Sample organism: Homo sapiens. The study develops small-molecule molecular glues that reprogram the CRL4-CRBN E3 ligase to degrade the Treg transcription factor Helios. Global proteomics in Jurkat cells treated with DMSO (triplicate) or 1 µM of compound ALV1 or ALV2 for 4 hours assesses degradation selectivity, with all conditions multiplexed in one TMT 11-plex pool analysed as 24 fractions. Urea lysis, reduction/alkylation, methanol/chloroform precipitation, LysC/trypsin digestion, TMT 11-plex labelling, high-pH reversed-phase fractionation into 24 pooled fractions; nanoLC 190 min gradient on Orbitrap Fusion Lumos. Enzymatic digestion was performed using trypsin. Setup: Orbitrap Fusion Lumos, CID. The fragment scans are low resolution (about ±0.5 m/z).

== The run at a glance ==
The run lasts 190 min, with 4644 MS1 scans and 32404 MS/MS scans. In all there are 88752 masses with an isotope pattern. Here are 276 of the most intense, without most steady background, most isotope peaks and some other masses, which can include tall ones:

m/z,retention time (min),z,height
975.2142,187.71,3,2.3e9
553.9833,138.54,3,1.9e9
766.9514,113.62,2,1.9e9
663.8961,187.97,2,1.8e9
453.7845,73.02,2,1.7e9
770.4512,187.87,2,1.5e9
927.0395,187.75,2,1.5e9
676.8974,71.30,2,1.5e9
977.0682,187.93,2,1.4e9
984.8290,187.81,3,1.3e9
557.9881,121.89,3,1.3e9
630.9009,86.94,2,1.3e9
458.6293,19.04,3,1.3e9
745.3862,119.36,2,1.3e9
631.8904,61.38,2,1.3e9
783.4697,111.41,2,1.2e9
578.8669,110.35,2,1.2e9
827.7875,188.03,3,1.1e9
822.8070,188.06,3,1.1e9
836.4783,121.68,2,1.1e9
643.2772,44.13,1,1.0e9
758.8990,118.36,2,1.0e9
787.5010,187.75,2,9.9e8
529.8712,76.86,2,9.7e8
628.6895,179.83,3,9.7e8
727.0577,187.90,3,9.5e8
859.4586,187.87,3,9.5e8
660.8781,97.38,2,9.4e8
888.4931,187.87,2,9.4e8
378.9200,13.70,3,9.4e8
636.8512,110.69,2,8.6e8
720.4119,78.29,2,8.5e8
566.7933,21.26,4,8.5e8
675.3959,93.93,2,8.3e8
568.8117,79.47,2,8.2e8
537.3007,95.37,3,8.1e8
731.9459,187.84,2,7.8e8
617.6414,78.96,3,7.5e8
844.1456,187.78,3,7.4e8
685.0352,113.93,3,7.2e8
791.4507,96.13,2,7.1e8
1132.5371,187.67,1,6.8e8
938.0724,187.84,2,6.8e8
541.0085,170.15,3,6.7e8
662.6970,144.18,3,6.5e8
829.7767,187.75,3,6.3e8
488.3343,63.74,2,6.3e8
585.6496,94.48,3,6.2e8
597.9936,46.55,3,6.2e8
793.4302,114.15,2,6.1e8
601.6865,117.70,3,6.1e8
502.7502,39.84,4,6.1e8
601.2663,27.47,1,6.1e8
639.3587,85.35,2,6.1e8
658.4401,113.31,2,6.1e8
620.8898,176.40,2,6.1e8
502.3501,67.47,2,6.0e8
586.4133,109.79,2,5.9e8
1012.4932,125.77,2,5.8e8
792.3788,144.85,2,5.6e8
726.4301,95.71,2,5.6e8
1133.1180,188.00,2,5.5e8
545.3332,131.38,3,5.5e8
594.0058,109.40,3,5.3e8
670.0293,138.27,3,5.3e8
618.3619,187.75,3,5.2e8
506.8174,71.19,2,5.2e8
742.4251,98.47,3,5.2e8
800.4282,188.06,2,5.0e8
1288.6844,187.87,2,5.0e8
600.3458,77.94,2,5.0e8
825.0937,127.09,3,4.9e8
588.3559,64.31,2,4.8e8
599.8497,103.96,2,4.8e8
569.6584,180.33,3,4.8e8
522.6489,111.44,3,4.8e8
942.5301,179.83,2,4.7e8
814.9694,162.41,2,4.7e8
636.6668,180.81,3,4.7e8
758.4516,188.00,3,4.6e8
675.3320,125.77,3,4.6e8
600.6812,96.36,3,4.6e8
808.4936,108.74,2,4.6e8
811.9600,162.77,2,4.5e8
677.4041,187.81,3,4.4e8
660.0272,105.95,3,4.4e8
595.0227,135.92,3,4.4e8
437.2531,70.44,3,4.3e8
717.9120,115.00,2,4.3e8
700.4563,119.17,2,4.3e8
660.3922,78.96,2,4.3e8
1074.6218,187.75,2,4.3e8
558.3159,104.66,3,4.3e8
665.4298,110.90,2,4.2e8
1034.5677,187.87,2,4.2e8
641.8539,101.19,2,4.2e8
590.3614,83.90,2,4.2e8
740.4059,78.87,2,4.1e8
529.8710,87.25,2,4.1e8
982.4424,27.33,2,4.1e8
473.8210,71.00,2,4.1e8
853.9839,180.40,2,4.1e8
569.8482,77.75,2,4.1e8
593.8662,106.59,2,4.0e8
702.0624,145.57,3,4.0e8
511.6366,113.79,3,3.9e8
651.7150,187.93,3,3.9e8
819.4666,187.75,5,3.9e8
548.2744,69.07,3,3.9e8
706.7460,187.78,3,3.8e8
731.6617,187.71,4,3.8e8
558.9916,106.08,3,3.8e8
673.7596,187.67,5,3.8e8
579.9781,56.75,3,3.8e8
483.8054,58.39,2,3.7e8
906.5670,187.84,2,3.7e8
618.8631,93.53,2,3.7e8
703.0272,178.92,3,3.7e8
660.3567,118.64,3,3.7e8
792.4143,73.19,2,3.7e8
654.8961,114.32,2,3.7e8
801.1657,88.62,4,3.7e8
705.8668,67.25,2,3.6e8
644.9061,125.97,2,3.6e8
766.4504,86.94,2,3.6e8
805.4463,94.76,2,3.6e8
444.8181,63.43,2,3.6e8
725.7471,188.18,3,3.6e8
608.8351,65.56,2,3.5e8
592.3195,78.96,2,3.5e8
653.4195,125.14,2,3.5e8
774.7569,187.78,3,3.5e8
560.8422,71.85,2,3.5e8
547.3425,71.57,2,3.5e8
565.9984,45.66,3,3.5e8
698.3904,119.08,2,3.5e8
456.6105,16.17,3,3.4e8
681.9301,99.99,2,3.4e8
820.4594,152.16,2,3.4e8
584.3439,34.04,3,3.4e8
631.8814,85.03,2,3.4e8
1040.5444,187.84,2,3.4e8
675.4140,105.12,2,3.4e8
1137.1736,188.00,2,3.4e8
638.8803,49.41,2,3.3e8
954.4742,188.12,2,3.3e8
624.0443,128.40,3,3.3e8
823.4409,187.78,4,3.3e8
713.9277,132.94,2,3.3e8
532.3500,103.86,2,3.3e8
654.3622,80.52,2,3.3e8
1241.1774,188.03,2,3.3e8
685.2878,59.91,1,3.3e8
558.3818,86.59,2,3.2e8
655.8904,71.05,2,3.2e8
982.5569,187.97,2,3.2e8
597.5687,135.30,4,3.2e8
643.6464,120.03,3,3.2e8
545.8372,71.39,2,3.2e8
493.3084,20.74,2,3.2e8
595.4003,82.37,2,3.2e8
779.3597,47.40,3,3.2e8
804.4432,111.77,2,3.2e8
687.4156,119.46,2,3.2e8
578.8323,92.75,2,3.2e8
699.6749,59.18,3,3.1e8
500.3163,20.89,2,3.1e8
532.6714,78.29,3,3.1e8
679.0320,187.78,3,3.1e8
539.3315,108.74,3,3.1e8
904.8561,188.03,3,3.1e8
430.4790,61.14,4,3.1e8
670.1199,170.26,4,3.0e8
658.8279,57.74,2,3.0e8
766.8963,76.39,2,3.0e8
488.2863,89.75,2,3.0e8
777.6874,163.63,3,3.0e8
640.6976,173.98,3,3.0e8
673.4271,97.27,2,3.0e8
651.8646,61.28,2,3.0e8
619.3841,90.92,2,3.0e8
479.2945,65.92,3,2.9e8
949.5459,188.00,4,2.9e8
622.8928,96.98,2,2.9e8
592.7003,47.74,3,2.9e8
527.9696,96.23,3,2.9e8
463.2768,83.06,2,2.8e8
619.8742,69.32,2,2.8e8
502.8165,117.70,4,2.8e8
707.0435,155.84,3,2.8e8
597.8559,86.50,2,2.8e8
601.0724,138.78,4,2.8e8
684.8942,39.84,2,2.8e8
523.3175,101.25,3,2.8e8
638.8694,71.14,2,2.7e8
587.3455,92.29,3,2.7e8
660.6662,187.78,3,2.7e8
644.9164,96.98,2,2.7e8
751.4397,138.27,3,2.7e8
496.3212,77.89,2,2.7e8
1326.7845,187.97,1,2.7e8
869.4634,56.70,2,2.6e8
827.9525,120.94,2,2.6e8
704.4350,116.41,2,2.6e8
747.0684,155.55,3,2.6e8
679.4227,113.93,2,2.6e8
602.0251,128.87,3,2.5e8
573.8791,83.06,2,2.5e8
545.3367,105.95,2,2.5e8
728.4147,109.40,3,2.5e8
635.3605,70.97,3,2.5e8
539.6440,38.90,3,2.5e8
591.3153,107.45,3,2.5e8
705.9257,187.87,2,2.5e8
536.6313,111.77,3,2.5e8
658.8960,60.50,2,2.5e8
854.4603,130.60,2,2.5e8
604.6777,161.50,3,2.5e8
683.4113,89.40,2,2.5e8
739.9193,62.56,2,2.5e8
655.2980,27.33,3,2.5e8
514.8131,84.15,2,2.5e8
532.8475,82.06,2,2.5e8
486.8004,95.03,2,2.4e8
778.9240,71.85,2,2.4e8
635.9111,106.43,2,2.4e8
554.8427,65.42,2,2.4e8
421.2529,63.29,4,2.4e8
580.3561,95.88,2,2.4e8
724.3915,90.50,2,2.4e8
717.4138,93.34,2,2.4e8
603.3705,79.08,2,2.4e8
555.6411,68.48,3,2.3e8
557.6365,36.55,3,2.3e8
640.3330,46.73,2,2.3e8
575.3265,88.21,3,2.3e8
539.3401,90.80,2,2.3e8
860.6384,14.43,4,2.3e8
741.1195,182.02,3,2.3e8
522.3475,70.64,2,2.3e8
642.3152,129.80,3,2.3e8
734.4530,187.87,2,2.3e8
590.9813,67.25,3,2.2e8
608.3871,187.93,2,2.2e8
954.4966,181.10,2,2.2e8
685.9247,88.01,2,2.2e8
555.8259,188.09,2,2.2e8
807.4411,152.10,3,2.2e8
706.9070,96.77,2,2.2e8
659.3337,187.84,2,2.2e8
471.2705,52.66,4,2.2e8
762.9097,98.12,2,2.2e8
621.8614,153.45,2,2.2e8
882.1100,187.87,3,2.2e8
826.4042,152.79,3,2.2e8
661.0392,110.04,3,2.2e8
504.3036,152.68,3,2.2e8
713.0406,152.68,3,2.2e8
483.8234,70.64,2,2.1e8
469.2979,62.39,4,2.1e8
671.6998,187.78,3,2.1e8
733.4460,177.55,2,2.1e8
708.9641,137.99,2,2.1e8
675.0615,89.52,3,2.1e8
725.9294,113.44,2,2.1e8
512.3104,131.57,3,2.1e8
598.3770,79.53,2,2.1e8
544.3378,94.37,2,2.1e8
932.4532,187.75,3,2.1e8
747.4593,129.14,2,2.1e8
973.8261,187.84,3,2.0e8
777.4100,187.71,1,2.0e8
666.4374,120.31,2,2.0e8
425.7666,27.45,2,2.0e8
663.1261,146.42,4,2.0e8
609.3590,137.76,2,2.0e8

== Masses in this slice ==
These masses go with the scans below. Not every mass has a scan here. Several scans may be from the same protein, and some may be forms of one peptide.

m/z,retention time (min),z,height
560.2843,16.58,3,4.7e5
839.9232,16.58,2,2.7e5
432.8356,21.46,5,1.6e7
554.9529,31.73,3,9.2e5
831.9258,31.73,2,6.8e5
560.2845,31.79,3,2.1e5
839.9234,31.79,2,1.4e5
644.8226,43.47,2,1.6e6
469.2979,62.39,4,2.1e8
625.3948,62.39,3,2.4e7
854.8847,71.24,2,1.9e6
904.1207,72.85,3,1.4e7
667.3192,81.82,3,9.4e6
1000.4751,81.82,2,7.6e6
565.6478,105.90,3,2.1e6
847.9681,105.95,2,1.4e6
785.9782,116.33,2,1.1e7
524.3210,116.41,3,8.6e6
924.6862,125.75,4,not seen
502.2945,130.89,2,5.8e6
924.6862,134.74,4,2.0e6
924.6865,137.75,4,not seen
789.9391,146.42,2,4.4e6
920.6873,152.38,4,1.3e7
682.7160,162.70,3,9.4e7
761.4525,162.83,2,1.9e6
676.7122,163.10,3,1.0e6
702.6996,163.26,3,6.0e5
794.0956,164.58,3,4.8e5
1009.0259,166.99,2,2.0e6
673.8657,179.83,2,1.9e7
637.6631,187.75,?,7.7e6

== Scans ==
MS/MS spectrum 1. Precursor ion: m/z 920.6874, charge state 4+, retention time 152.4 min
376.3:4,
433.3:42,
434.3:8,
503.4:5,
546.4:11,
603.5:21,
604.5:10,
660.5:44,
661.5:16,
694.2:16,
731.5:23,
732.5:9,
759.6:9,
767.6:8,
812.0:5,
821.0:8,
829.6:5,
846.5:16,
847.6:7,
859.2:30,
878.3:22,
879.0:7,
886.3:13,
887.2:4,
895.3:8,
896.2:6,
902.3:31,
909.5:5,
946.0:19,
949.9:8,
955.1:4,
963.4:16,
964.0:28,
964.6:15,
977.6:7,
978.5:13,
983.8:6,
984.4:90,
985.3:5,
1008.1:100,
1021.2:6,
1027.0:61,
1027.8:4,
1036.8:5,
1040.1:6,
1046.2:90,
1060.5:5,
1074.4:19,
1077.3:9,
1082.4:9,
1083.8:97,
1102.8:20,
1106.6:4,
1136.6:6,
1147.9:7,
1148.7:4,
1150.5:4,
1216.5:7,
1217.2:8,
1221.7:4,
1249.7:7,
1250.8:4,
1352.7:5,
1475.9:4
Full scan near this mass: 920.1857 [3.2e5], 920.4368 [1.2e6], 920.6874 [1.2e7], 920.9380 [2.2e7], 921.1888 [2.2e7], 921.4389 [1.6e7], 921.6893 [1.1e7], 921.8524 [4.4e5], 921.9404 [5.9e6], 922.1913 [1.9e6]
Ion assignments: y1 at 376.3, y2 at 433.3, y3 at 546.4, y4 at 603.5, y5 at 660.5, y6 at 731.5, y7 at 846.5, y8 at 977.6, y9 at 1106.6, y14^2+ at 878.3, y18^2+ at 1082.4, b3 at 503.4, b6 at 909.5, b8 at 1136.6, b9 at 1249.7, b10^2+ at 694.2, b14^2+ at 895.3, b15^2+ at 963.4, y2 M+1 at 434.3, y4 M+1 at 604.5, y5 M+1 at 661.5, y6 M+1 at 732.5, y7 M+1 at 847.6, b9 M+1 at 1250.8
Candidate sequences:
1) (+229.16)-GTDYENVQIHMGTIHPEFC(+57.02)DEMDAGGLGK(+229.16) - 99%
From: Chromosome alignment-maintaining phosphoprotein 1 (CHAMP1, Q96JM3)

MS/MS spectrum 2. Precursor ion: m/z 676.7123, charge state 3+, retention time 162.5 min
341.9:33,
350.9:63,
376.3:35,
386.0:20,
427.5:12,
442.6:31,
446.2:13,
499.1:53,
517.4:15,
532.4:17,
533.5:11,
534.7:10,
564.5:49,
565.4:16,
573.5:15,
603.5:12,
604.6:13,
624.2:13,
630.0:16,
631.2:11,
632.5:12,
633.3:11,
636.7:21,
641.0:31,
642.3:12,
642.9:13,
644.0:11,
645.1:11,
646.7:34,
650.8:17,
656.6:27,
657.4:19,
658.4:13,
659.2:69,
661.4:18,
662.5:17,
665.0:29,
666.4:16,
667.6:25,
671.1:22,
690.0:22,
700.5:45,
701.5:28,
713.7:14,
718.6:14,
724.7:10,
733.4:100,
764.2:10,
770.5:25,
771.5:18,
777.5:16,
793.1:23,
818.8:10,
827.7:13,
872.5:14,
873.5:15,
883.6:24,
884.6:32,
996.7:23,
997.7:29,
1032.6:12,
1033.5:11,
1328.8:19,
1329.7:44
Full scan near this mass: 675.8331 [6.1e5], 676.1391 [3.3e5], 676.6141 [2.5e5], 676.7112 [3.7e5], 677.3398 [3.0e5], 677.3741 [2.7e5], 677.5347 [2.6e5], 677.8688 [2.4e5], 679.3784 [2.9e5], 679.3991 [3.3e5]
Ion assignments: y1 at 376.3, y4 at 603.5, y5 at 700.5, y5^2+ at 350.9, y7 at 872.5, y8 at 1032.6, y9^2+ at 573.5, y10^2+ at 630.0, b4 at 657.4, b5 at 770.5, b6 at 883.6, b6^2+ at 442.6, b7 at 996.7, b7^2+ at 499.1, b10 at 1328.8, b10^2+ at 665.0, b11^2+ at 713.7, y9-18^2+ at 564.5
Candidate sequences:
1) (+229.16)-AEINILLC(+57.02)GDPGTS(-18.01)K(+229.16) - 55%
2) (+229.16)-AEINILLC(+57.02)GDPGT(-18.01)SK(+229.16) - 30%
3) another sequence or form - 15%
From: DNA replication licensing factor MCM4 (MCM4, P33991)

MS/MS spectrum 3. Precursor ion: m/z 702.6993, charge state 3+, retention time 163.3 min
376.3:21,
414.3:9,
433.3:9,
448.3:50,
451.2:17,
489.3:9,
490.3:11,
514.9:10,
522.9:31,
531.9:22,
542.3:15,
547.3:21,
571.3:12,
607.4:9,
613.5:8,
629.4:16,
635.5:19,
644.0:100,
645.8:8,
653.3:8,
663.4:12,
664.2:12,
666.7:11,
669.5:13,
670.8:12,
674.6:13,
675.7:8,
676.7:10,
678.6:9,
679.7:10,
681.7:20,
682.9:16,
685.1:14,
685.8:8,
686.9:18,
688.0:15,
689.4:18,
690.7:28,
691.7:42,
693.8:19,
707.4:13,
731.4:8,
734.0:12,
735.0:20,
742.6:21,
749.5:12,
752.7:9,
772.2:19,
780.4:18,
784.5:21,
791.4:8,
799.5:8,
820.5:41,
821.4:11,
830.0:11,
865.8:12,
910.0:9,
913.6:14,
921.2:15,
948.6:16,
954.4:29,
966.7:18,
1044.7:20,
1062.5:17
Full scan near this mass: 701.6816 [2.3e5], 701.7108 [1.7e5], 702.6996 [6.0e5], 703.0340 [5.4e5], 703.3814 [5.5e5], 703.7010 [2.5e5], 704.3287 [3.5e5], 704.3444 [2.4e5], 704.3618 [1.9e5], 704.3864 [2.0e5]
Ion assignments: y3 at 448.3, y4 at 547.3, y5 at 707.4, y6 at 820.5, y7 at 948.6, y8 at 1062.5, y8^2+ at 531.9, b2 at 414.3, b3 at 542.3, b4 at 629.4, b5 at 742.6, b6 at 799.5, b7 at 913.6, b8^2+ at 522.9, b10^2+ at 644.0, b12^2+ at 780.4, b13^2+ at 830.0, b14^2+ at 910.0, b15^2+ at 966.7, y5-18 at 689.4, b11-18^2+ at 691.7, y6 M+1 at 821.4
Candidate sequences:
1) (+229.16)-LAQSLGNMNQIC(+57.02)VC(+57.02)IR - 99%
From: 60S ribosomal export protein NMD3 (NMD3, Q96D46)

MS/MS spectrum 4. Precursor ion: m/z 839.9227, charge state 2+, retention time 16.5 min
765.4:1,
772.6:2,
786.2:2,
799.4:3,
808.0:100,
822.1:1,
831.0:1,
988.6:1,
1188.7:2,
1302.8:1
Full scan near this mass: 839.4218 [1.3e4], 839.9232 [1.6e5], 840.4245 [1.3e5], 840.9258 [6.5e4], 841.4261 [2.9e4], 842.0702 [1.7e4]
Ion assignments: no ion series assigned
Candidate sequences:
1) (+229.16)-M(+15.99)NAEQQLQSTQR - 90%
From: TRAF3-interacting JNK-activating modulator (TRAF3IP3, Q9Y228)

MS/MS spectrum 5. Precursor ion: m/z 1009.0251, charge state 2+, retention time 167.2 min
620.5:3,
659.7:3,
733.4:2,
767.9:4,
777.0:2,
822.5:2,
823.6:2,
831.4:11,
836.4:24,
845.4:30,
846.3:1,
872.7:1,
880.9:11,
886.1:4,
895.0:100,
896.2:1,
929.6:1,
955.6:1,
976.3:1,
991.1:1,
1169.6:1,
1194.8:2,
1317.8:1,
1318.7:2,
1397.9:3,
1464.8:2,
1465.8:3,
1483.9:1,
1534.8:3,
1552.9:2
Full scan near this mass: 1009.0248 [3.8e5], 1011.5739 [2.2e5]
Ion assignments: no ion series assigned
Candidate sequences: unidentified

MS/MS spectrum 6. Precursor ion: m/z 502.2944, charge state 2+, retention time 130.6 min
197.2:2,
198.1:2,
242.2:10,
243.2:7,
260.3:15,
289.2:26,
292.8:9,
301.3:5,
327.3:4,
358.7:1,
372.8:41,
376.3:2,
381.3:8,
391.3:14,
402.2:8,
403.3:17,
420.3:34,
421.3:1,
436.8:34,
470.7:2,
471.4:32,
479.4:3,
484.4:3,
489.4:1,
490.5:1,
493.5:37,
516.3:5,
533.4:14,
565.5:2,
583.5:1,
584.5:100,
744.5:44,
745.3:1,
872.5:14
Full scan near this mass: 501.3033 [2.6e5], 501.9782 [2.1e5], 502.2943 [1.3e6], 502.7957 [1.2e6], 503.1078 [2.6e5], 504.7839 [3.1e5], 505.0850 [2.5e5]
Ion assignments: y2 at 260.3, y3 at 420.3, y4 at 533.4, b1 at 301.3, b3 at 471.4, b4 at 584.5, b5 at 744.5, b6 at 872.5, y2-18 at 242.2, y3-18 at 402.2, y3-17 at 403.3, y4-17 at 516.3, p-18^2+ at 493.5, y3 M+1 at 421.3, b5 M+1 at 745.3
Candidate sequences:
1) (+229.16)-AGIIC(+57.02)QL - 99%
From: DNA replication licensing factor MCM4 (MCM4, P33991)

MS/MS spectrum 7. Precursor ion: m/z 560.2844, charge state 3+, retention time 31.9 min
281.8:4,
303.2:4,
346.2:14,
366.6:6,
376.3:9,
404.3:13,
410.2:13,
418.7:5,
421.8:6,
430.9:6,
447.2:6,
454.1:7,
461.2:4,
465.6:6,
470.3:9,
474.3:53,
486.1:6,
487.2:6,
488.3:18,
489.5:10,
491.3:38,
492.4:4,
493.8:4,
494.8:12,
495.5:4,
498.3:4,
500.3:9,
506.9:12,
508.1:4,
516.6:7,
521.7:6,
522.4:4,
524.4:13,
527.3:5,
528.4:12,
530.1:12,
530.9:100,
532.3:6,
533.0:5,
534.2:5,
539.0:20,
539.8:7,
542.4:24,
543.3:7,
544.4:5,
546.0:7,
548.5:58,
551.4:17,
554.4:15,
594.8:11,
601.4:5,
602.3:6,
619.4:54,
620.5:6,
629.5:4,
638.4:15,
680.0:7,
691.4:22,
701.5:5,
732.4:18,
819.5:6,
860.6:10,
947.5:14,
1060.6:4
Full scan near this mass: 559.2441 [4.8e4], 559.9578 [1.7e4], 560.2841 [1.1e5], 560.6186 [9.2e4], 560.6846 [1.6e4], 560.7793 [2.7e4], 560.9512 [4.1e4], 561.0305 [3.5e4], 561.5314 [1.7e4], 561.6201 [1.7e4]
Ion assignments: y2 at 303.2, y3 at 404.3, y5 at 619.4, y6 at 732.4, y7 at 860.6, y7^2+ at 430.9, y8^2+ at 494.8, b4 at 691.4, b4^2+ at 346.2, b5 at 819.5, b6 at 947.5, b7 at 1060.6, b7^2+ at 530.9, b9^2+ at 638.4, y5-18 at 601.4, y5-17 at 602.3, y4 or b2 at 491.3, y10^2+ or b8^2+ at 594.8, p-18^3+ at 554.4, y5 M+1 at 620.5
Candidate sequences:
1) (+229.16)-M(+15.99)NAEQQLQSTQR - 99%
From: TRAF3-interacting JNK-activating modulator (TRAF3IP3, Q9Y228)

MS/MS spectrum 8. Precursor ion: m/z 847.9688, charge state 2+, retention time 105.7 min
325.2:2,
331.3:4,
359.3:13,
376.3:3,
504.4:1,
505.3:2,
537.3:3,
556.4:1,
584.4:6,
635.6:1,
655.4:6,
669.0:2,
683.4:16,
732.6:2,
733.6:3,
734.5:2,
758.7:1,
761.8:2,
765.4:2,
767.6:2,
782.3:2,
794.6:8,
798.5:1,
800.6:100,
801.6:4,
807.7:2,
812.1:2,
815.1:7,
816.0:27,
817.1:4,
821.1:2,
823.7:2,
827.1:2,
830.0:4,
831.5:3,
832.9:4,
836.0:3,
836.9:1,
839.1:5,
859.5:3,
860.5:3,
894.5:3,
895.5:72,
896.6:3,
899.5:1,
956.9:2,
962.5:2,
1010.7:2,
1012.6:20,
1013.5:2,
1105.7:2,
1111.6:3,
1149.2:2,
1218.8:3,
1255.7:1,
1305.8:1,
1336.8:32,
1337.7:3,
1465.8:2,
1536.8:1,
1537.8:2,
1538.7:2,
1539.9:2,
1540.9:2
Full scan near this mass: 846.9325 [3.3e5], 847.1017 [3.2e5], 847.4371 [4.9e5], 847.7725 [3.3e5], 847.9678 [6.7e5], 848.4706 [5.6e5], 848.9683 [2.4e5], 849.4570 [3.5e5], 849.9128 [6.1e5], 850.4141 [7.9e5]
Ion assignments: y7 at 800.6, y9 at 1012.6, y10 at 1111.6, y12 at 1336.8, y12^2+ at 669.0, b1 at 359.3, b3 at 584.4, b4 at 683.4, b6 at 895.5, b8 at 1105.7, b9 at 1218.8, b10 at 1305.8, a1 at 331.3, a4 at 655.4, p-18^2+ at 839.1, y7 M+1 at 801.6, b6 M+1 at 896.6, y9 M+1 at 1013.5, y12 M+1 at 1337.7
Candidate sequences:
1) (+229.16)-EPQVPDPLLSSQR - 99%
From: Rho GTPase-activating protein 30 (ARHGAP30, Q7Z6I6)

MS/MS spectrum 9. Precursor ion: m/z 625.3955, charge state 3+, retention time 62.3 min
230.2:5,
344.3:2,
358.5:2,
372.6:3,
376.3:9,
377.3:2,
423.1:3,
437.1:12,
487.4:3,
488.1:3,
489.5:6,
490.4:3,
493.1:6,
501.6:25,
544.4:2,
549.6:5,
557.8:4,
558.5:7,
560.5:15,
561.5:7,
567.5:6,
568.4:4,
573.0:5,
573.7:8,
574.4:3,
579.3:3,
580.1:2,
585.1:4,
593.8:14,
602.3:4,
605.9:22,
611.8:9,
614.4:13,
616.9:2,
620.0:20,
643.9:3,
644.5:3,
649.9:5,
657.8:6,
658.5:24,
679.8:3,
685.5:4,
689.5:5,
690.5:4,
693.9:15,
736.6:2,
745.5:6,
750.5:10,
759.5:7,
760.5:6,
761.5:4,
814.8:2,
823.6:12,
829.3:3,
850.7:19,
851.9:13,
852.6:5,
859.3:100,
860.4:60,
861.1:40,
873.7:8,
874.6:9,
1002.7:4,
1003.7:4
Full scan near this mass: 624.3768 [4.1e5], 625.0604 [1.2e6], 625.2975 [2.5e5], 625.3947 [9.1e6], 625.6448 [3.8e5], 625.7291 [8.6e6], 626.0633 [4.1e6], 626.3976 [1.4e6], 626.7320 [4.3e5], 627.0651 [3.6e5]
Ion assignments: y1 at 376.3, y2 at 489.5, y3 at 560.5, y4 at 689.5, y6 at 873.7, y7 at 1002.7, b4^2+ at 501.6, b6^2+ at 593.8, b3^2+ or y6^2+ at 437.1, y1 M+1 at 377.3, y3 M+1 at 561.5
Candidate sequences:
1) (+229.16)-RK(+229.16)EELAEALK(+229.16) - 99%
From: DNA replication licensing factor MCM4 (MCM4, P33991)

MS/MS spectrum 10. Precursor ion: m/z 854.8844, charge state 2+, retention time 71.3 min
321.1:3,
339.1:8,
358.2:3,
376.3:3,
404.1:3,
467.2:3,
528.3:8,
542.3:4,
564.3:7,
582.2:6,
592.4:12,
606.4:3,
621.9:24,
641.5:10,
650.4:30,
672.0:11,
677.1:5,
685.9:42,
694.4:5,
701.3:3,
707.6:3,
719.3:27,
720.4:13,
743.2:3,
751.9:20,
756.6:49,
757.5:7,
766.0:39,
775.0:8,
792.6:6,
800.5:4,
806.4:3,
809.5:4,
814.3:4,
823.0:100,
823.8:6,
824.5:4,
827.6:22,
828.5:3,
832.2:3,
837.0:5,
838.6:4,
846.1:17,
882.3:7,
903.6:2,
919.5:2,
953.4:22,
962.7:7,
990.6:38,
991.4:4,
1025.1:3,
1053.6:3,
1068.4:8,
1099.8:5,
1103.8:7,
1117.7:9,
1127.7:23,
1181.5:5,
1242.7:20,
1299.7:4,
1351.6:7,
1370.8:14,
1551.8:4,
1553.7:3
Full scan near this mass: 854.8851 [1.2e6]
Ion assignments: y2 at 339.1, y4 at 467.2, y5 at 582.2, y6 at 719.3, y7 at 882.3, y8 at 953.4, y9 at 1068.4, y10 at 1181.5, y12 at 1351.6, b1 at 358.2, b3 at 528.3, b4 at 641.5, b5 at 756.6, b6 at 827.6, b7 at 990.6, b8 at 1127.7, b9 at 1242.7, b9^2+ at 621.9, b10 at 1299.7, b10^2+ at 650.4, b11 at 1370.8, b11^2+ at 685.9, b12^2+ at 766.0, y2-18 at 321.1, y5-18 at 564.3, y6-18 at 701.3, b6-18 at 809.5, a7 at 962.7, a8 at 1099.8, p-18^2+ at 846.1, y6 M+1 at 720.4, b5 M+1 at 757.5, b6 M+1 at 828.5
Candidate sequences:
1) (+229.16)-QGLLDAYHDGAC(+57.02)C(+57.02) - 99%
From: Nuclear RNA export factor 1 (NXF1, Q9UBU9)

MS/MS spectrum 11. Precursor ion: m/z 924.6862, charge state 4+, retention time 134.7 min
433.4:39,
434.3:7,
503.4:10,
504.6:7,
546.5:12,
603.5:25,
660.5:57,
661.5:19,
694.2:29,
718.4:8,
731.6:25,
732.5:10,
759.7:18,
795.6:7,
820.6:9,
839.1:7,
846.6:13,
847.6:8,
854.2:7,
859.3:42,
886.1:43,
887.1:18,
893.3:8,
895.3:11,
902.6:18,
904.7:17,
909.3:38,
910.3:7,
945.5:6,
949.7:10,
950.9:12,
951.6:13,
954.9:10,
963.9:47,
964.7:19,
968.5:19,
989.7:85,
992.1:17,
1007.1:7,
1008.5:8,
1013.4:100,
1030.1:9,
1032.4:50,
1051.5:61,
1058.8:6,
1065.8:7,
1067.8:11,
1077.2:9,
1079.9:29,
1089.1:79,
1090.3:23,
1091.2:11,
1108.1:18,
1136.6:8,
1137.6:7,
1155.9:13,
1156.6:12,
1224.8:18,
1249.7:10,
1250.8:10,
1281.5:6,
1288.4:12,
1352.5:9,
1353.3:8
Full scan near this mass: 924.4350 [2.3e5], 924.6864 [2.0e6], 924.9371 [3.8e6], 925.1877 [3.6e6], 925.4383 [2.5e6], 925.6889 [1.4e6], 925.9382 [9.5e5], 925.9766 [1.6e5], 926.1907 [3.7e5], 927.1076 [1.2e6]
Compared with scan 1, this peptide measures about 16.00 Da heavier. Recurring here: scan 1's b14^2+, b15^2+, y2, y3, y4, y5, y6 and y7. Shifted by that mass, divided by the ion's charge: that scan's y14^2+ to 886.1.
Ion assignments: y2 at 433.4, y3 at 546.5, y4 at 603.5, y5 at 660.5, y6 at 731.6, y7 at 846.6, y14^2+ at 886.1, y19^2+ at 1155.9, y21^3+ at 854.2, b3 at 503.4, b5 at 795.6, b7 at 1008.5, b8 at 1136.6, b9 at 1249.7, b14^2+ at 895.3, b15^2+ at 963.9, b19^3+ at 820.6, b21^2+ at 1352.5, y15-18^2+ at 945.5, b17-18^2+ at 1067.8, y2 M+1 at 434.3, y5 M+1 at 661.5, y6 M+1 at 732.5, y7 M+1 at 847.6, b8 M+1 at 1137.6, b9 M+1 at 1250.8
Candidate sequences:
1) (+229.16)-GTDYENVQIHMGTIHPEFC(+57.02)DEM(+15.99)DAGGLGK(+229.16) - 95%
From: Chromosome alignment-maintaining phosphoprotein 1 (CHAMP1, Q96JM3)

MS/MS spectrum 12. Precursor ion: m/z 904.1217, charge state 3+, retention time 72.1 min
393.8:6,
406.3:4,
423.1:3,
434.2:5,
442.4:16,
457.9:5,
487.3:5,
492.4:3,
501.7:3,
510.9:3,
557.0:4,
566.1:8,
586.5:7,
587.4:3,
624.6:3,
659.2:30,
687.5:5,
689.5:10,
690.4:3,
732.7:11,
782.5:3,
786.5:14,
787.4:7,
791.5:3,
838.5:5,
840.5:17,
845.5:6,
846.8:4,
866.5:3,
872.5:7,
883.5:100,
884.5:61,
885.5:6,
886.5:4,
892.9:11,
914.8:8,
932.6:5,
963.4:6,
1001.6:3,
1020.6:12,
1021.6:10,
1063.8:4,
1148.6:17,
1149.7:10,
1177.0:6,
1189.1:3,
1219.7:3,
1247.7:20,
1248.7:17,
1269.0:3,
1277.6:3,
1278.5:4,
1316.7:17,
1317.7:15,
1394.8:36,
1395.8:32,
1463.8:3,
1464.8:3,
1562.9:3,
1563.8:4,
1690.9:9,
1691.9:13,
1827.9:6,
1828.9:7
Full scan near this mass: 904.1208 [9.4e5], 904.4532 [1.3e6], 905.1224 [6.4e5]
Ion assignments: y6 at 689.5, y7 at 786.5, y7^2+ at 393.8, y8 at 883.5, y8^2+ at 442.4, y9 at 1020.6, y11 at 1219.7, y12 at 1316.7, y12^2+ at 659.2, y13 at 1463.8, y13^2+ at 732.7, y15 at 1691.9, b3 at 586.5, b4 at 687.5, b6 at 845.5, b7 at 932.6, b10 at 1247.7, b11 at 1394.8, b14 at 1690.9, b15 at 1827.9, b15^2+ at 914.8, y8-17 at 866.5, b8-18 at 1001.6, y10 or b9 at 1148.6, b3 M+1 at 587.4, y6 M+1 at 690.4, y7 M+1 at 787.4, y8 M+1 at 884.5, b10 M+1 at 1248.7, y12 M+1 at 1317.7, b11 M+1 at 1395.8, y13 M+1 at 1464.8, b15 M+1 at 1828.9
Candidate sequences:
1) (+229.16)-EQVTGTSSEVFPAQHPPPSGIC(+57.02)R - 99%
From: TRAF3-interacting JNK-activating modulator (TRAF3IP3, Q9Y228)

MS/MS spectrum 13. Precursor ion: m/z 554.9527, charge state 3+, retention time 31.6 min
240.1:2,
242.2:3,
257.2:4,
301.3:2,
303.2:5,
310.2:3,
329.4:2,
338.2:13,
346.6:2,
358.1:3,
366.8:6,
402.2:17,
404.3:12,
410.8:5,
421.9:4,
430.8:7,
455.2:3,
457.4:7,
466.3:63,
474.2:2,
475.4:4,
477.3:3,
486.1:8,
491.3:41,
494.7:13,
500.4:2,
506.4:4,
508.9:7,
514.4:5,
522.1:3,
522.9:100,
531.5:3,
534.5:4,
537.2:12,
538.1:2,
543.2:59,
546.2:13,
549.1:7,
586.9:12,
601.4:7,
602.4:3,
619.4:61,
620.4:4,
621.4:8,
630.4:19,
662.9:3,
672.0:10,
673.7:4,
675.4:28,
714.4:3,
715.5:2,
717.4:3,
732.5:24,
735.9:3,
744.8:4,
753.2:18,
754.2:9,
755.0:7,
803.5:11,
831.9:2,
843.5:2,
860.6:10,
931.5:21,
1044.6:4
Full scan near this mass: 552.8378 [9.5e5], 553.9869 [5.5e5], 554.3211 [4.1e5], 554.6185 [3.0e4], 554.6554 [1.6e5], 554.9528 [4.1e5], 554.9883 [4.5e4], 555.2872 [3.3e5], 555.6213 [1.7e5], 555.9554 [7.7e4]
Compared with scan 7, the neutral mass is about 16.00 Da lighter. Shared peaks include that scan's y2, y3, y5, y6, y7, y7^2+ and y8^2+. Shifted by that mass, divided by the ion's charge: that scan's b4 to 675.4, b4^2+ to 338.2, b5 to 803.5, b6 to 931.5, b7 to 1044.6.
Ion assignments: y2 at 303.2, y3 at 404.3, y4 at 491.3, y5 at 619.4, y5^2+ at 310.2, y6 at 732.5, y6^2+ at 366.8, y7 at 860.6, y7^2+ at 430.8, y8^2+ at 494.7, b2 at 475.4, b4 at 675.4, b4^2+ at 338.2, b5 at 803.5, b6 at 931.5, b6^2+ at 466.3, b7 at 1044.6, b7^2+ at 522.9, b8^2+ at 586.9, b9^2+ at 630.4, y5-18 at 601.4, y6-18 at 714.4, b9-18^2+ at 621.4, b10-18^2+ at 672.0, y5 M+1 at 620.4
Candidate sequences:
1) (+229.16)-MNAEQQLQSTQR - 99%
From: TRAF3-interacting JNK-activating modulator (TRAF3IP3, Q9Y228)

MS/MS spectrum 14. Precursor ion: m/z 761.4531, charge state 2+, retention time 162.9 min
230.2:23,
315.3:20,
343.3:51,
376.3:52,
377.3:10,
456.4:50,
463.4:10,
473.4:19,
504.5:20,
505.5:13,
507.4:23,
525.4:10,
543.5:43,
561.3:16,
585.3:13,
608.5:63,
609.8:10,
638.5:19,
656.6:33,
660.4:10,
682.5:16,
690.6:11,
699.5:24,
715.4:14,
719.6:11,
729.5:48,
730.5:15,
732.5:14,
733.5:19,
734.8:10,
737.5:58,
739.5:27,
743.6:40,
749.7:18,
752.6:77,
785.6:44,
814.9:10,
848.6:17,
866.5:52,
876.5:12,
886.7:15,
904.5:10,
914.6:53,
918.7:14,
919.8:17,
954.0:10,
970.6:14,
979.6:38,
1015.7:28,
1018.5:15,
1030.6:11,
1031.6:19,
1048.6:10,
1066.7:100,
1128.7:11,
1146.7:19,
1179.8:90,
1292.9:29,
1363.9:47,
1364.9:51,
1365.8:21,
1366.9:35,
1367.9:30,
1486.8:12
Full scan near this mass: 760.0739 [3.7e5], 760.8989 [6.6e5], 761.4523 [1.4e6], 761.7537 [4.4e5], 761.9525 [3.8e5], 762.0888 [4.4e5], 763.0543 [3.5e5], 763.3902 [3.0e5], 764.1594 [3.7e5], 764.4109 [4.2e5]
Ion assignments: y1 at 376.3, y2 at 507.4, y3 at 608.5, y4 at 737.5, y5 at 866.5, y6 at 979.6, y7 at 1066.7, y8 at 1179.8, b1 at 343.3, b2 at 456.4, b3 at 543.5, b4 at 656.6, b5 at 785.6, b6 at 914.6, b7 at 1015.7, b8 at 1146.7, y7-18 at 1048.6, b3-18 at 525.4, b4-18 at 638.5, b8-18 at 1128.7, a1 at 315.3, a6 at 886.7, p-18^2+ at 752.6, y1 M+1 at 377.3
Candidate sequences:
1) (+229.16)-LLSLEETMK(+229.16) - 99%
From: Rho guanine nucleotide exchange factor 1 (ARHGEF1, Q92888)

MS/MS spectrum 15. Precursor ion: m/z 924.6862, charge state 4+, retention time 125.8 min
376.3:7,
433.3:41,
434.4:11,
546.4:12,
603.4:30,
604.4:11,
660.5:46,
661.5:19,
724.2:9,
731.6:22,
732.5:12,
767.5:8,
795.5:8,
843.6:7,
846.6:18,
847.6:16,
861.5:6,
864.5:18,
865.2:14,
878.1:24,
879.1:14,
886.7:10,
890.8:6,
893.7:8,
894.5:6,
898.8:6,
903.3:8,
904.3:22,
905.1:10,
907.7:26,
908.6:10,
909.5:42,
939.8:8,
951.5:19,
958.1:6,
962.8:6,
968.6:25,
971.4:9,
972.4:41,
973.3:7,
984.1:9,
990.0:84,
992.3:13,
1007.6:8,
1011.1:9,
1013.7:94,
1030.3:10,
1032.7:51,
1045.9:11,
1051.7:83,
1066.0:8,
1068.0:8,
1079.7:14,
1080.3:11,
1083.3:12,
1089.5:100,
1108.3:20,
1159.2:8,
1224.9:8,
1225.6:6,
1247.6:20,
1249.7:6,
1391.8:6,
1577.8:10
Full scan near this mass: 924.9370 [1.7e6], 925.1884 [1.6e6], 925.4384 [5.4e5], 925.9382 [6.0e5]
Same precursor as scan 11, but 9 min earlier. A modification may sit on another residue here, which would move the fragments between the two sites. The peaks in common include that scan's b5, b9, y2, y3, y4, y5, y6 and y7.
Ion assignments: y1 at 376.3, y2 at 433.3, y3 at 546.4, y4 at 603.4, y5 at 660.5, y6 at 731.6, y7 at 846.6, y14^2+ at 878.1, b5 at 795.5, b6 at 909.5, b9 at 1249.7, b14^2+ at 903.3, b15^2+ at 971.4, b20^3+ at 864.5, b16-18^2+ or y25^3+ at 1011.1, y2 M+1 at 434.4, y4 M+1 at 604.4, y5 M+1 at 661.5, y6 M+1 at 732.5
Candidate sequences:
1) (+229.16)-GTDYENVQIHM(+15.99)GTIHPEFC(+57.02)DEMDAGGLGK(+229.16) - 95%
From: Chromosome alignment-maintaining phosphoprotein 1 (CHAMP1, Q96JM3)

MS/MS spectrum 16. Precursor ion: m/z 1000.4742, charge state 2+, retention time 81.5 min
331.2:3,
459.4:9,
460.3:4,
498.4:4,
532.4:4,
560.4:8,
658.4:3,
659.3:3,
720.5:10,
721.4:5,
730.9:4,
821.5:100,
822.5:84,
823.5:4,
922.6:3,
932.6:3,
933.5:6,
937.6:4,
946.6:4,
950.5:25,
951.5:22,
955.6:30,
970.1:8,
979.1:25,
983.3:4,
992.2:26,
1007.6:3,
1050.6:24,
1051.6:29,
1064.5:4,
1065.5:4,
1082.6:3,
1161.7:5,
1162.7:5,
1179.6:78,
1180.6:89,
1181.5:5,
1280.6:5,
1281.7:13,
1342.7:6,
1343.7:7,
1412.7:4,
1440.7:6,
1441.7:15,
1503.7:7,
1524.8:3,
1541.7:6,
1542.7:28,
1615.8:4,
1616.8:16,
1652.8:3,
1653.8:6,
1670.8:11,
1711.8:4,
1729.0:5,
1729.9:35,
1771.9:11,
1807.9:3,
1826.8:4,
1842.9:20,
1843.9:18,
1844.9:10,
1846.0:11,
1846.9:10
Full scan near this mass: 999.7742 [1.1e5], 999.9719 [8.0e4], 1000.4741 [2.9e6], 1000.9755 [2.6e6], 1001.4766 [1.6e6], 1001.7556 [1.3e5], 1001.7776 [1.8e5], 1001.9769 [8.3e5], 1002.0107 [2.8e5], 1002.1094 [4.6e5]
Ion assignments: y4 at 498.4, y5 at 658.4, y9 at 1050.6, y10 at 1179.6, y11 at 1280.6, y12 at 1440.7, y13 at 1541.7, b1 at 331.2, b2 at 459.4, b3 at 560.4, b4 at 720.5, b6 at 950.5, b7 at 1007.6, b8 at 1064.5, b10 at 1342.7, b12 at 1615.8, b13 at 1729.0, y13-17 at 1524.8, y14-17 at 1652.8, b6-18 at 932.6, b6-17 at 933.5, b13-17 at 1711.8, b14-18 at 1807.9, a3 at 532.4, a6 at 922.6, y6 or b5 at 821.5, b4 M+1 at 721.4
Candidate sequences:
1) (+229.16)-TQTC(+57.02)TEGGDYC(+57.02)LIPR - 99%
From: Rho GTPase-activating protein 30 (ARHGAP30, Q7Z6I6)

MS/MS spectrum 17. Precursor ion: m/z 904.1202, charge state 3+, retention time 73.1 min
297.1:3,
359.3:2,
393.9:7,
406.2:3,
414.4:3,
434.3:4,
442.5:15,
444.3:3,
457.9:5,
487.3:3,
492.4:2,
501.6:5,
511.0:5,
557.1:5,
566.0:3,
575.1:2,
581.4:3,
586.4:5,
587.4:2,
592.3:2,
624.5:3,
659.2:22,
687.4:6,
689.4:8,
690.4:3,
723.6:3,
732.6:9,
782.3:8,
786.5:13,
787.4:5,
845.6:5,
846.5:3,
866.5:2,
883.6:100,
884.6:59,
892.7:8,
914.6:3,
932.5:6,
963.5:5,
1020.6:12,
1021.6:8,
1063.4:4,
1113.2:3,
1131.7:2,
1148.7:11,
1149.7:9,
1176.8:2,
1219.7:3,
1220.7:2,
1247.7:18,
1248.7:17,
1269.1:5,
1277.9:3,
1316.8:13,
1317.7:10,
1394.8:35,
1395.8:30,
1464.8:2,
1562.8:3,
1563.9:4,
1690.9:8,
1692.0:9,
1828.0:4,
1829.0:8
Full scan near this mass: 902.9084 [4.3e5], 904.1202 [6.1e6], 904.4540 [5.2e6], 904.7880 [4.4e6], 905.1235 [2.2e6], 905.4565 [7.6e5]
Same precursor as scan 12. Shared peaks include scan 12's y8, y8^2+, y9, y11, y12, y12^2+, y13^2+ and y15.
Ion assignments: y5 at 592.3, y6 at 689.4, y7 at 786.5, y7^2+ at 393.9, y8 at 883.6, y8^2+ at 442.5, y9 at 1020.6, y11 at 1219.7, y12 at 1316.8, y12^2+ at 659.2, y13^2+ at 732.6, y15 at 1692.0, y22^2+ at 1176.8, b1 at 359.3, b3 at 586.4, b4 at 687.4, b6 at 845.6, b7 at 932.5, b10 at 1247.7, b11 at 1394.8, b14 at 1690.9, b15 at 1828.0, y8-17 at 866.5, y13-18^2+ at 723.6, y10 or b9 at 1148.7, b3 M+1 at 587.4, y6 M+1 at 690.4, y7 M+1 at 787.4, y8 M+1 at 884.6, y9 M+1 at 1021.6, y11 M+1 at 1220.7, b10 M+1 at 1248.7, y12 M+1 at 1317.7, b11 M+1 at 1395.8
Candidate sequences:
1) (+229.16)-EQVTGTSSEVFPAQHPPPSGIC(+57.02)R - 99%
From: TRAF3-interacting JNK-activating modulator (TRAF3IP3, Q9Y228)

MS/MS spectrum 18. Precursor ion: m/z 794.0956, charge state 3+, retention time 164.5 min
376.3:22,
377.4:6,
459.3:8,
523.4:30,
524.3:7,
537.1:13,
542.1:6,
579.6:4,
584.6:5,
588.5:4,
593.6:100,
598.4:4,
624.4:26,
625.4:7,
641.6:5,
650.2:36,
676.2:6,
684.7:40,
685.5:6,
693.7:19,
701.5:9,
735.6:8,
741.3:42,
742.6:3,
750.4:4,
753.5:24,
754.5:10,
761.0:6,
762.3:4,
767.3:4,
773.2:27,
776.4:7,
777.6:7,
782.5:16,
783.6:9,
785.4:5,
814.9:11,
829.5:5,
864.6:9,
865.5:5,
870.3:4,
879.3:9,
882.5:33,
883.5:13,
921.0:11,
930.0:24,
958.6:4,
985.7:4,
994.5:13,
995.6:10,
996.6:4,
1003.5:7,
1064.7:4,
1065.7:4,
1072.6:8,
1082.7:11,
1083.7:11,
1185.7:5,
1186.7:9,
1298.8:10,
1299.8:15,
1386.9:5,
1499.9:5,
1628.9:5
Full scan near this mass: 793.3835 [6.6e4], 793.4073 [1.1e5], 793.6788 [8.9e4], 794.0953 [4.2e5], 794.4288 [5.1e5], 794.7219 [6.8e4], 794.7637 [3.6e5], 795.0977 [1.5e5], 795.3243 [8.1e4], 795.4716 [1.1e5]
Ion assignments: y1 at 376.3, y2 at 523.4, y3 at 624.4, y4 at 753.5, y5 at 882.5, y6 at 995.6, y7 at 1082.7, y7^2+ at 542.1, y8^2+ at 598.4, y11^2+ at 776.4, b2 at 459.3, b4 at 701.5, b5 at 829.5, b6 at 958.6, b7 at 1072.6, b7^2+ at 537.1, b8 at 1185.7, b8^2+ at 593.6, b9 at 1298.8, b9^2+ at 650.2, b10^2+ at 693.7, b12^2+ at 814.9, b13^2+ at 879.3, y5-18 at 864.6, y7-18 at 1064.7, b10-18^2+ at 684.7, b11-18^2+ at 741.3, y2 M+1 at 524.3, y3 M+1 at 625.4, y4 M+1 at 754.5, y5 M+1 at 883.5, y6 M+1 at 996.6
Candidate sequences:
1) (+229.16)-TQEIQENLLSLEETM(+15.99)K(+229.16) - 99%
From: Rho guanine nucleotide exchange factor 1 (ARHGEF1, Q92888)

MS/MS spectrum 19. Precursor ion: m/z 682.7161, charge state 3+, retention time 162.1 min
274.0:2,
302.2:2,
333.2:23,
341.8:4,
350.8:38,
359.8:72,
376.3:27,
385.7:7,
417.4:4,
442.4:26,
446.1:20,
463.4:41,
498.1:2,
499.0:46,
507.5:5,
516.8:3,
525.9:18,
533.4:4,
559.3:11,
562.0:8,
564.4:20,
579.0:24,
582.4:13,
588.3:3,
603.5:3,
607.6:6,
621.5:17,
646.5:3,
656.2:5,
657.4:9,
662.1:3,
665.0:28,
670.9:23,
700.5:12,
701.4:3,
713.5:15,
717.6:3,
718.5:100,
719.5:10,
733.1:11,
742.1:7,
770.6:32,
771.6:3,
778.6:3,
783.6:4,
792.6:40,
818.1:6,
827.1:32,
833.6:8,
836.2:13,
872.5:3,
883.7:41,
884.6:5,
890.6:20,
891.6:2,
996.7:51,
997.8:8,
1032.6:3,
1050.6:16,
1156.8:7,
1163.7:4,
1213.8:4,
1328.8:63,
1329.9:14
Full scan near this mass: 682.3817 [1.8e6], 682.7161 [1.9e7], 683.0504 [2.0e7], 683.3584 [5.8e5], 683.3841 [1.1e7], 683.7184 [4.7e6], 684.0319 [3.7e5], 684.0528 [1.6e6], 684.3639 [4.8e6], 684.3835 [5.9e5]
Ion assignments: y1 at 376.3, y2 at 463.4, y3 at 564.4, y4 at 621.5, y5 at 718.5, y5^2+ at 359.8, y6 at 833.6, y6^2+ at 417.4, y7 at 890.6, y7^2+ at 446.1, y8 at 1050.6, y8^2+ at 525.9, y9 at 1163.7, y9^2+ at 582.4, b4 at 657.4, b5 at 770.6, b6 at 883.7, b6^2+ at 442.4, b7 at 996.7, b7^2+ at 499.0, b8 at 1156.8, b8^2+ at 579.0, b9 at 1213.8, b9^2+ at 607.6, b10 at 1328.8, b10^2+ at 665.0, b11^2+ at 713.5, b12^2+ at 742.1, b13^2+ at 792.6, b14^2+ at 836.2, y4-18 at 603.5, y5-18 at 700.5, y7-18 at 872.5, y8-18 at 1032.6, b12-18^2+ at 733.1, b13-18^2+ at 783.6, b14-18^2+ at 827.1, y5-18 M+1 at 701.4, y5 M+1 at 719.5, b5 M+1 at 771.6, b6 M+1 at 884.6, y7 M+1 at 891.6, b7 M+1 at 997.8, b10 M+1 at 1329.9
Candidate sequences:
1) (+229.16)-AEINILLC(+57.02)GDPGTSK(+229.16) - 99%
From: DNA replication licensing factor MCM4 (MCM4, P33991)

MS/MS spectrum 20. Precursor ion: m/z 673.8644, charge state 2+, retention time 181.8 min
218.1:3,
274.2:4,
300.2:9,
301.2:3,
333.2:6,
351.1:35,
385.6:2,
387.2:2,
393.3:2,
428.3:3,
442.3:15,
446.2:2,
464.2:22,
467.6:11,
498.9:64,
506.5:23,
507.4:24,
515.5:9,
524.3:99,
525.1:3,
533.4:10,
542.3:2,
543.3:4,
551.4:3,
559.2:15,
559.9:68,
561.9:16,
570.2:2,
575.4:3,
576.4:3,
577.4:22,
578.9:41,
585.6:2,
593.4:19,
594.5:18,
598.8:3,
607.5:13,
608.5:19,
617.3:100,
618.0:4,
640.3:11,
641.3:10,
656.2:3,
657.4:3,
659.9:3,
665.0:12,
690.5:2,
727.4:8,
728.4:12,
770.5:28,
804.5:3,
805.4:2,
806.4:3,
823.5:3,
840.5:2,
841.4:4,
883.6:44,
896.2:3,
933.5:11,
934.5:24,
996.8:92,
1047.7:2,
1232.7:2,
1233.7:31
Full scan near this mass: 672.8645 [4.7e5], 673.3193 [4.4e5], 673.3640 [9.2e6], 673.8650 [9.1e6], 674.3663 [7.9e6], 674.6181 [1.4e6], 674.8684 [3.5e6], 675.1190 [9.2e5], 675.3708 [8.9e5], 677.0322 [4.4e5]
Compared with scan 19, the neutral mass is about 699.41 Da lighter. Shared peaks include that scan's b4, b5, b6 and b7. Shifted by that mass: scan 19's y8 to 351.1 (y3 here), y9 to 464.2 (y4 here).
Ion assignments: y3 at 351.1, y4 at 464.2, y5 at 577.4, y6 at 690.5, y7 at 804.5, b3 at 543.3, b4 at 657.4, b5 at 770.5, b6 at 883.6, b7 at 996.8, y3-18 at 333.2, y4-18 at 446.2, y5-18 at 559.2, b4-17 at 640.3, a3 at 515.5, p-18^2+ at 665.0
Candidate sequences:
1) (+229.16)-AEINILLC(+57.02)GD - 99%
From: DNA replication licensing factor MCM4 (MCM4, P33991)

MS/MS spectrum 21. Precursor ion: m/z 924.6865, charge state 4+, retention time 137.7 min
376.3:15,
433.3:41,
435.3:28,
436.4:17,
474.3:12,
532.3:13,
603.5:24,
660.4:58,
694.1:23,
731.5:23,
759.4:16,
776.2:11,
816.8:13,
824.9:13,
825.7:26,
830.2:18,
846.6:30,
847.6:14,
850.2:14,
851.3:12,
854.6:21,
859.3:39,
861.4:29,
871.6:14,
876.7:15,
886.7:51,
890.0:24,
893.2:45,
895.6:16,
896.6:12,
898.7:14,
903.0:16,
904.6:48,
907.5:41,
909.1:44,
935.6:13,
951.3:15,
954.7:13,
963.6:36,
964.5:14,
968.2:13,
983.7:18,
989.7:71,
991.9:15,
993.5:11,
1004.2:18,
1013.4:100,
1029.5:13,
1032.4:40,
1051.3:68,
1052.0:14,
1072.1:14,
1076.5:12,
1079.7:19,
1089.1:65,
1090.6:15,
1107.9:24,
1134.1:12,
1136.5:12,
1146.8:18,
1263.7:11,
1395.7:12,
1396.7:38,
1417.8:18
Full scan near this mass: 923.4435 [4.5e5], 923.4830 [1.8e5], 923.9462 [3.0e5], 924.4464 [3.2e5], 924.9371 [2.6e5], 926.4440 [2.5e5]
The same precursor as scan 11, but 3 min later. Shared peaks include scan 11's b8, b15^2+, y2, y4, y5, y6 and y7.
Ion assignments: y1 at 376.3, y2 at 433.3, y4 at 603.5, y5 at 660.4, y6 at 731.5, y7 at 846.6, y8 at 993.5, y24^3+ at 968.2, b8 at 1136.5, b10^2+ at 694.1, b11^2+ at 759.4, b15^2+ at 963.6, b17^2+ at 1076.5, y15^2+ or b15-18^2+ at 954.7, y7 M+1 at 847.6
Candidate sequences:
1) (+229.16)-GTDYENVQIHMGTIHPEFC(+57.02)DEM(+15.99)DAGGLGK(+229.16) - 98%
From: Chromosome alignment-maintaining phosphoprotein 1 (CHAMP1, Q96JM3)

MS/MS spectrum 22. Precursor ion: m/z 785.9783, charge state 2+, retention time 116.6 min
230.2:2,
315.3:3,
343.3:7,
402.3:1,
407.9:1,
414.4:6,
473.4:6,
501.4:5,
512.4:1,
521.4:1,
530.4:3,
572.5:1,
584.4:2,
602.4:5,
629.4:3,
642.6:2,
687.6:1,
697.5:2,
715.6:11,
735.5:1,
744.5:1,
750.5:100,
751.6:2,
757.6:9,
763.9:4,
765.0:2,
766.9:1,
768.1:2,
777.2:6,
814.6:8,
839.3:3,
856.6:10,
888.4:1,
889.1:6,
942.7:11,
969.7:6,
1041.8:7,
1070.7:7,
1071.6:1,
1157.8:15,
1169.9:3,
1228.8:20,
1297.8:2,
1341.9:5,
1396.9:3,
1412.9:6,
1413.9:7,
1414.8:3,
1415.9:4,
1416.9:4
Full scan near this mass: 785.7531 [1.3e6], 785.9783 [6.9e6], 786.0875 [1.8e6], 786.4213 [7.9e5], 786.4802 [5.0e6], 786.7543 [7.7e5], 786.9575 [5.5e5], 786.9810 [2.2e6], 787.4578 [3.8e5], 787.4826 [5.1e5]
Ion assignments: y4 at 530.4, y5 at 629.4, y6 at 757.6, y7 at 856.6, y8 at 969.7, y9 at 1070.7, y10 at 1157.8, y11 at 1228.8, b1 at 343.3, b2 at 414.4, b3 at 501.4, b4 at 602.4, b5 at 715.6, b6 at 814.6, b7 at 942.7, b8 at 1041.8, b9 at 1169.9, b10 at 1297.8, b11 at 1396.9, y4-18 at 512.4, b4-18 at 584.4, b5-18 at 697.5, a1 at 315.3, a3 at 473.4, p-18^2+ at 777.2, y9 M+1 at 1071.6
Candidate sequences:
1) (+229.16)-LASTLVQVQQVR - 99%
From: Rho GTPase-activating protein 30 (ARHGAP30, Q7Z6I6)

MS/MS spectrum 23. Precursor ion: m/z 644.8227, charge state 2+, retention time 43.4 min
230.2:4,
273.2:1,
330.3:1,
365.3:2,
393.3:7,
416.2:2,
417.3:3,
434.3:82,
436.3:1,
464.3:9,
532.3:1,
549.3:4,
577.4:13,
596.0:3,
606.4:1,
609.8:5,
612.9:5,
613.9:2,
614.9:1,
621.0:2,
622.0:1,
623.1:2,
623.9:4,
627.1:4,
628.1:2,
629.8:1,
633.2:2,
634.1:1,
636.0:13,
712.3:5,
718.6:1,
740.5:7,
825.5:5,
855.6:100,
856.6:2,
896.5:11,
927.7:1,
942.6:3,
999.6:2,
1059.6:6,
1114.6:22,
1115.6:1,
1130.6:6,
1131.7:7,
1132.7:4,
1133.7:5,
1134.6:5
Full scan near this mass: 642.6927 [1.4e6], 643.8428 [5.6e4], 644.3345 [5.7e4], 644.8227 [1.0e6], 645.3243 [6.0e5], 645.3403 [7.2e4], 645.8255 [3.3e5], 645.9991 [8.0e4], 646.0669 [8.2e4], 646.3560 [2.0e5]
Ion assignments: y4 at 434.3, y5 at 549.3, y6 at 712.3, y7 at 825.5, y8 at 896.5, b1 at 393.3, b2 at 464.3, b3 at 577.4, b4 at 740.5, b5 at 855.6, b6 at 942.6, b8 at 1114.6, y4-17 at 417.3, p-18^2+ at 636.0, b5 M+1 at 856.6, b8 M+1 at 1115.6
Candidate sequences:
1) (+229.16)-YAIYDSGDR - 99%
From: Nuclear RNA export factor 1 (NXF1, Q9UBU9)

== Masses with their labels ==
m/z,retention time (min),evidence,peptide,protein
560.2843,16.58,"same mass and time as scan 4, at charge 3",(+229.16)-M(+15.99)NAEQQLQSTQR,TRAF3IP3
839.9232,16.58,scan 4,(+229.16)-M(+15.99)NAEQQLQSTQR,TRAF3IP3
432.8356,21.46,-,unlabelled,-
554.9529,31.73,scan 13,(+229.16)-MNAEQQLQSTQR,TRAF3IP3
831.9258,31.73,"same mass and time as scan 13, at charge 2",(+229.16)-MNAEQQLQSTQR,TRAF3IP3
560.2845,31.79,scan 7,(+229.16)-M(+15.99)NAEQQLQSTQR,TRAF3IP3
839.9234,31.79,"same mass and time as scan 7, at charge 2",(+229.16)-M(+15.99)NAEQQLQSTQR,TRAF3IP3
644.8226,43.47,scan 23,(+229.16)-YAIYDSGDR,NXF1
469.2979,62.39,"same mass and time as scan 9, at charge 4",(+229.16)-RK(+229.16)EELAEALK(+229.16),MCM4
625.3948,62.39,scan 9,(+229.16)-RK(+229.16)EELAEALK(+229.16),MCM4
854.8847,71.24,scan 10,(+229.16)-QGLLDAYHDGAC(+57.02)C(+57.02),NXF1
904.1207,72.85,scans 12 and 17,(+229.16)-EQVTGTSSEVFPAQHPPPSGIC(+57.02)R,TRAF3IP3
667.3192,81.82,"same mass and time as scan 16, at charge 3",(+229.16)-TQTC(+57.02)TEGGDYC(+57.02)LIPR,ARHGAP30
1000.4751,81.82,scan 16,(+229.16)-TQTC(+57.02)TEGGDYC(+57.02)LIPR,ARHGAP30
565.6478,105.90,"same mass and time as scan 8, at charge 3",(+229.16)-EPQVPDPLLSSQR,ARHGAP30
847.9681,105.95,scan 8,(+229.16)-EPQVPDPLLSSQR,ARHGAP30
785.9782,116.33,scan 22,(+229.16)-LASTLVQVQQVR,ARHGAP30
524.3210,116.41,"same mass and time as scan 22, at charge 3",(+229.16)-LASTLVQVQQVR,ARHGAP30
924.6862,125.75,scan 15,(+229.16)-GTDYENVQIHM(+15.99)GTIHPEFC(+57.02)DEMDAGGLGK(+229.16),CHAMP1
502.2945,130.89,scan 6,(+229.16)-AGIIC(+57.02)QL,MCM4
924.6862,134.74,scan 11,(+229.16)-GTDYENVQIHMGTIHPEFC(+57.02)DEM(+15.99)DAGGLGK(+229.16),CHAMP1
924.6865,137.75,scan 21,(+229.16)-GTDYENVQIHMGTIHPEFC(+57.02)DEM(+15.99)DAGGLGK(+229.16),CHAMP1
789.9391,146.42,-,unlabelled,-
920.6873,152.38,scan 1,(+229.16)-GTDYENVQIHMGTIHPEFC(+57.02)DEMDAGGLGK(+229.16),CHAMP1
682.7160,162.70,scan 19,(+229.16)-AEINILLC(+57.02)GDPGTSK(+229.16),MCM4
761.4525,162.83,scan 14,(+229.16)-LLSLEETMK(+229.16),ARHGEF1
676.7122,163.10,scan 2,(+229.16)-AEINILLC(+57.02)GDPGTS(-18.01)K(+229.16) (site uncertain),MCM4
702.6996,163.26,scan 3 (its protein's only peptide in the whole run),(+229.16)-LAQSLGNMNQIC(+57.02)VC(+57.02)IR,NMD3 (rests on one peptide)
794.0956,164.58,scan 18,(+229.16)-TQEIQENLLSLEETM(+15.99)K(+229.16),ARHGEF1
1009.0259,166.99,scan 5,unlabelled,-
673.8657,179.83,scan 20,(+229.16)-AEINILLC(+57.02)GD,MCM4
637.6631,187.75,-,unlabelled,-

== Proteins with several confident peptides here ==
- Scans 2, 6, 9, 19 and 20: 4 peptides of DNA replication licensing factor MCM4 (MCM4, P33991). These scans cover residues 502-516, 601-607 and 797-806 of its 863 residues.
- Scans 4, 7, 12, 13 and 17: 2 peptides of TRAF3-interacting JNK-activating modulator (TRAF3IP3, Q9Y228). These scans cover residues 114-136 and 295-306 of its 551 residues.
- Scans 8, 16 and 22: 3 peptides of Rho GTPase-activating protein 30 (ARHGAP30, Q7Z6I6). These scans cover residues 924-935, 1018-1032 and 1072-1084 of its 1101 residues.
- Scans 10 and 23: 2 peptides of Nuclear RNA export factor 1 (NXF1, Q9UBU9). These scans cover residues 395-416 of its 619 residues.
- Scans 14 and 18: 2 peptides of Rho guanine nucleotide exchange factor 1 (ARHGEF1, Q92888). These scans cover residues 867-882 of its 912 residues.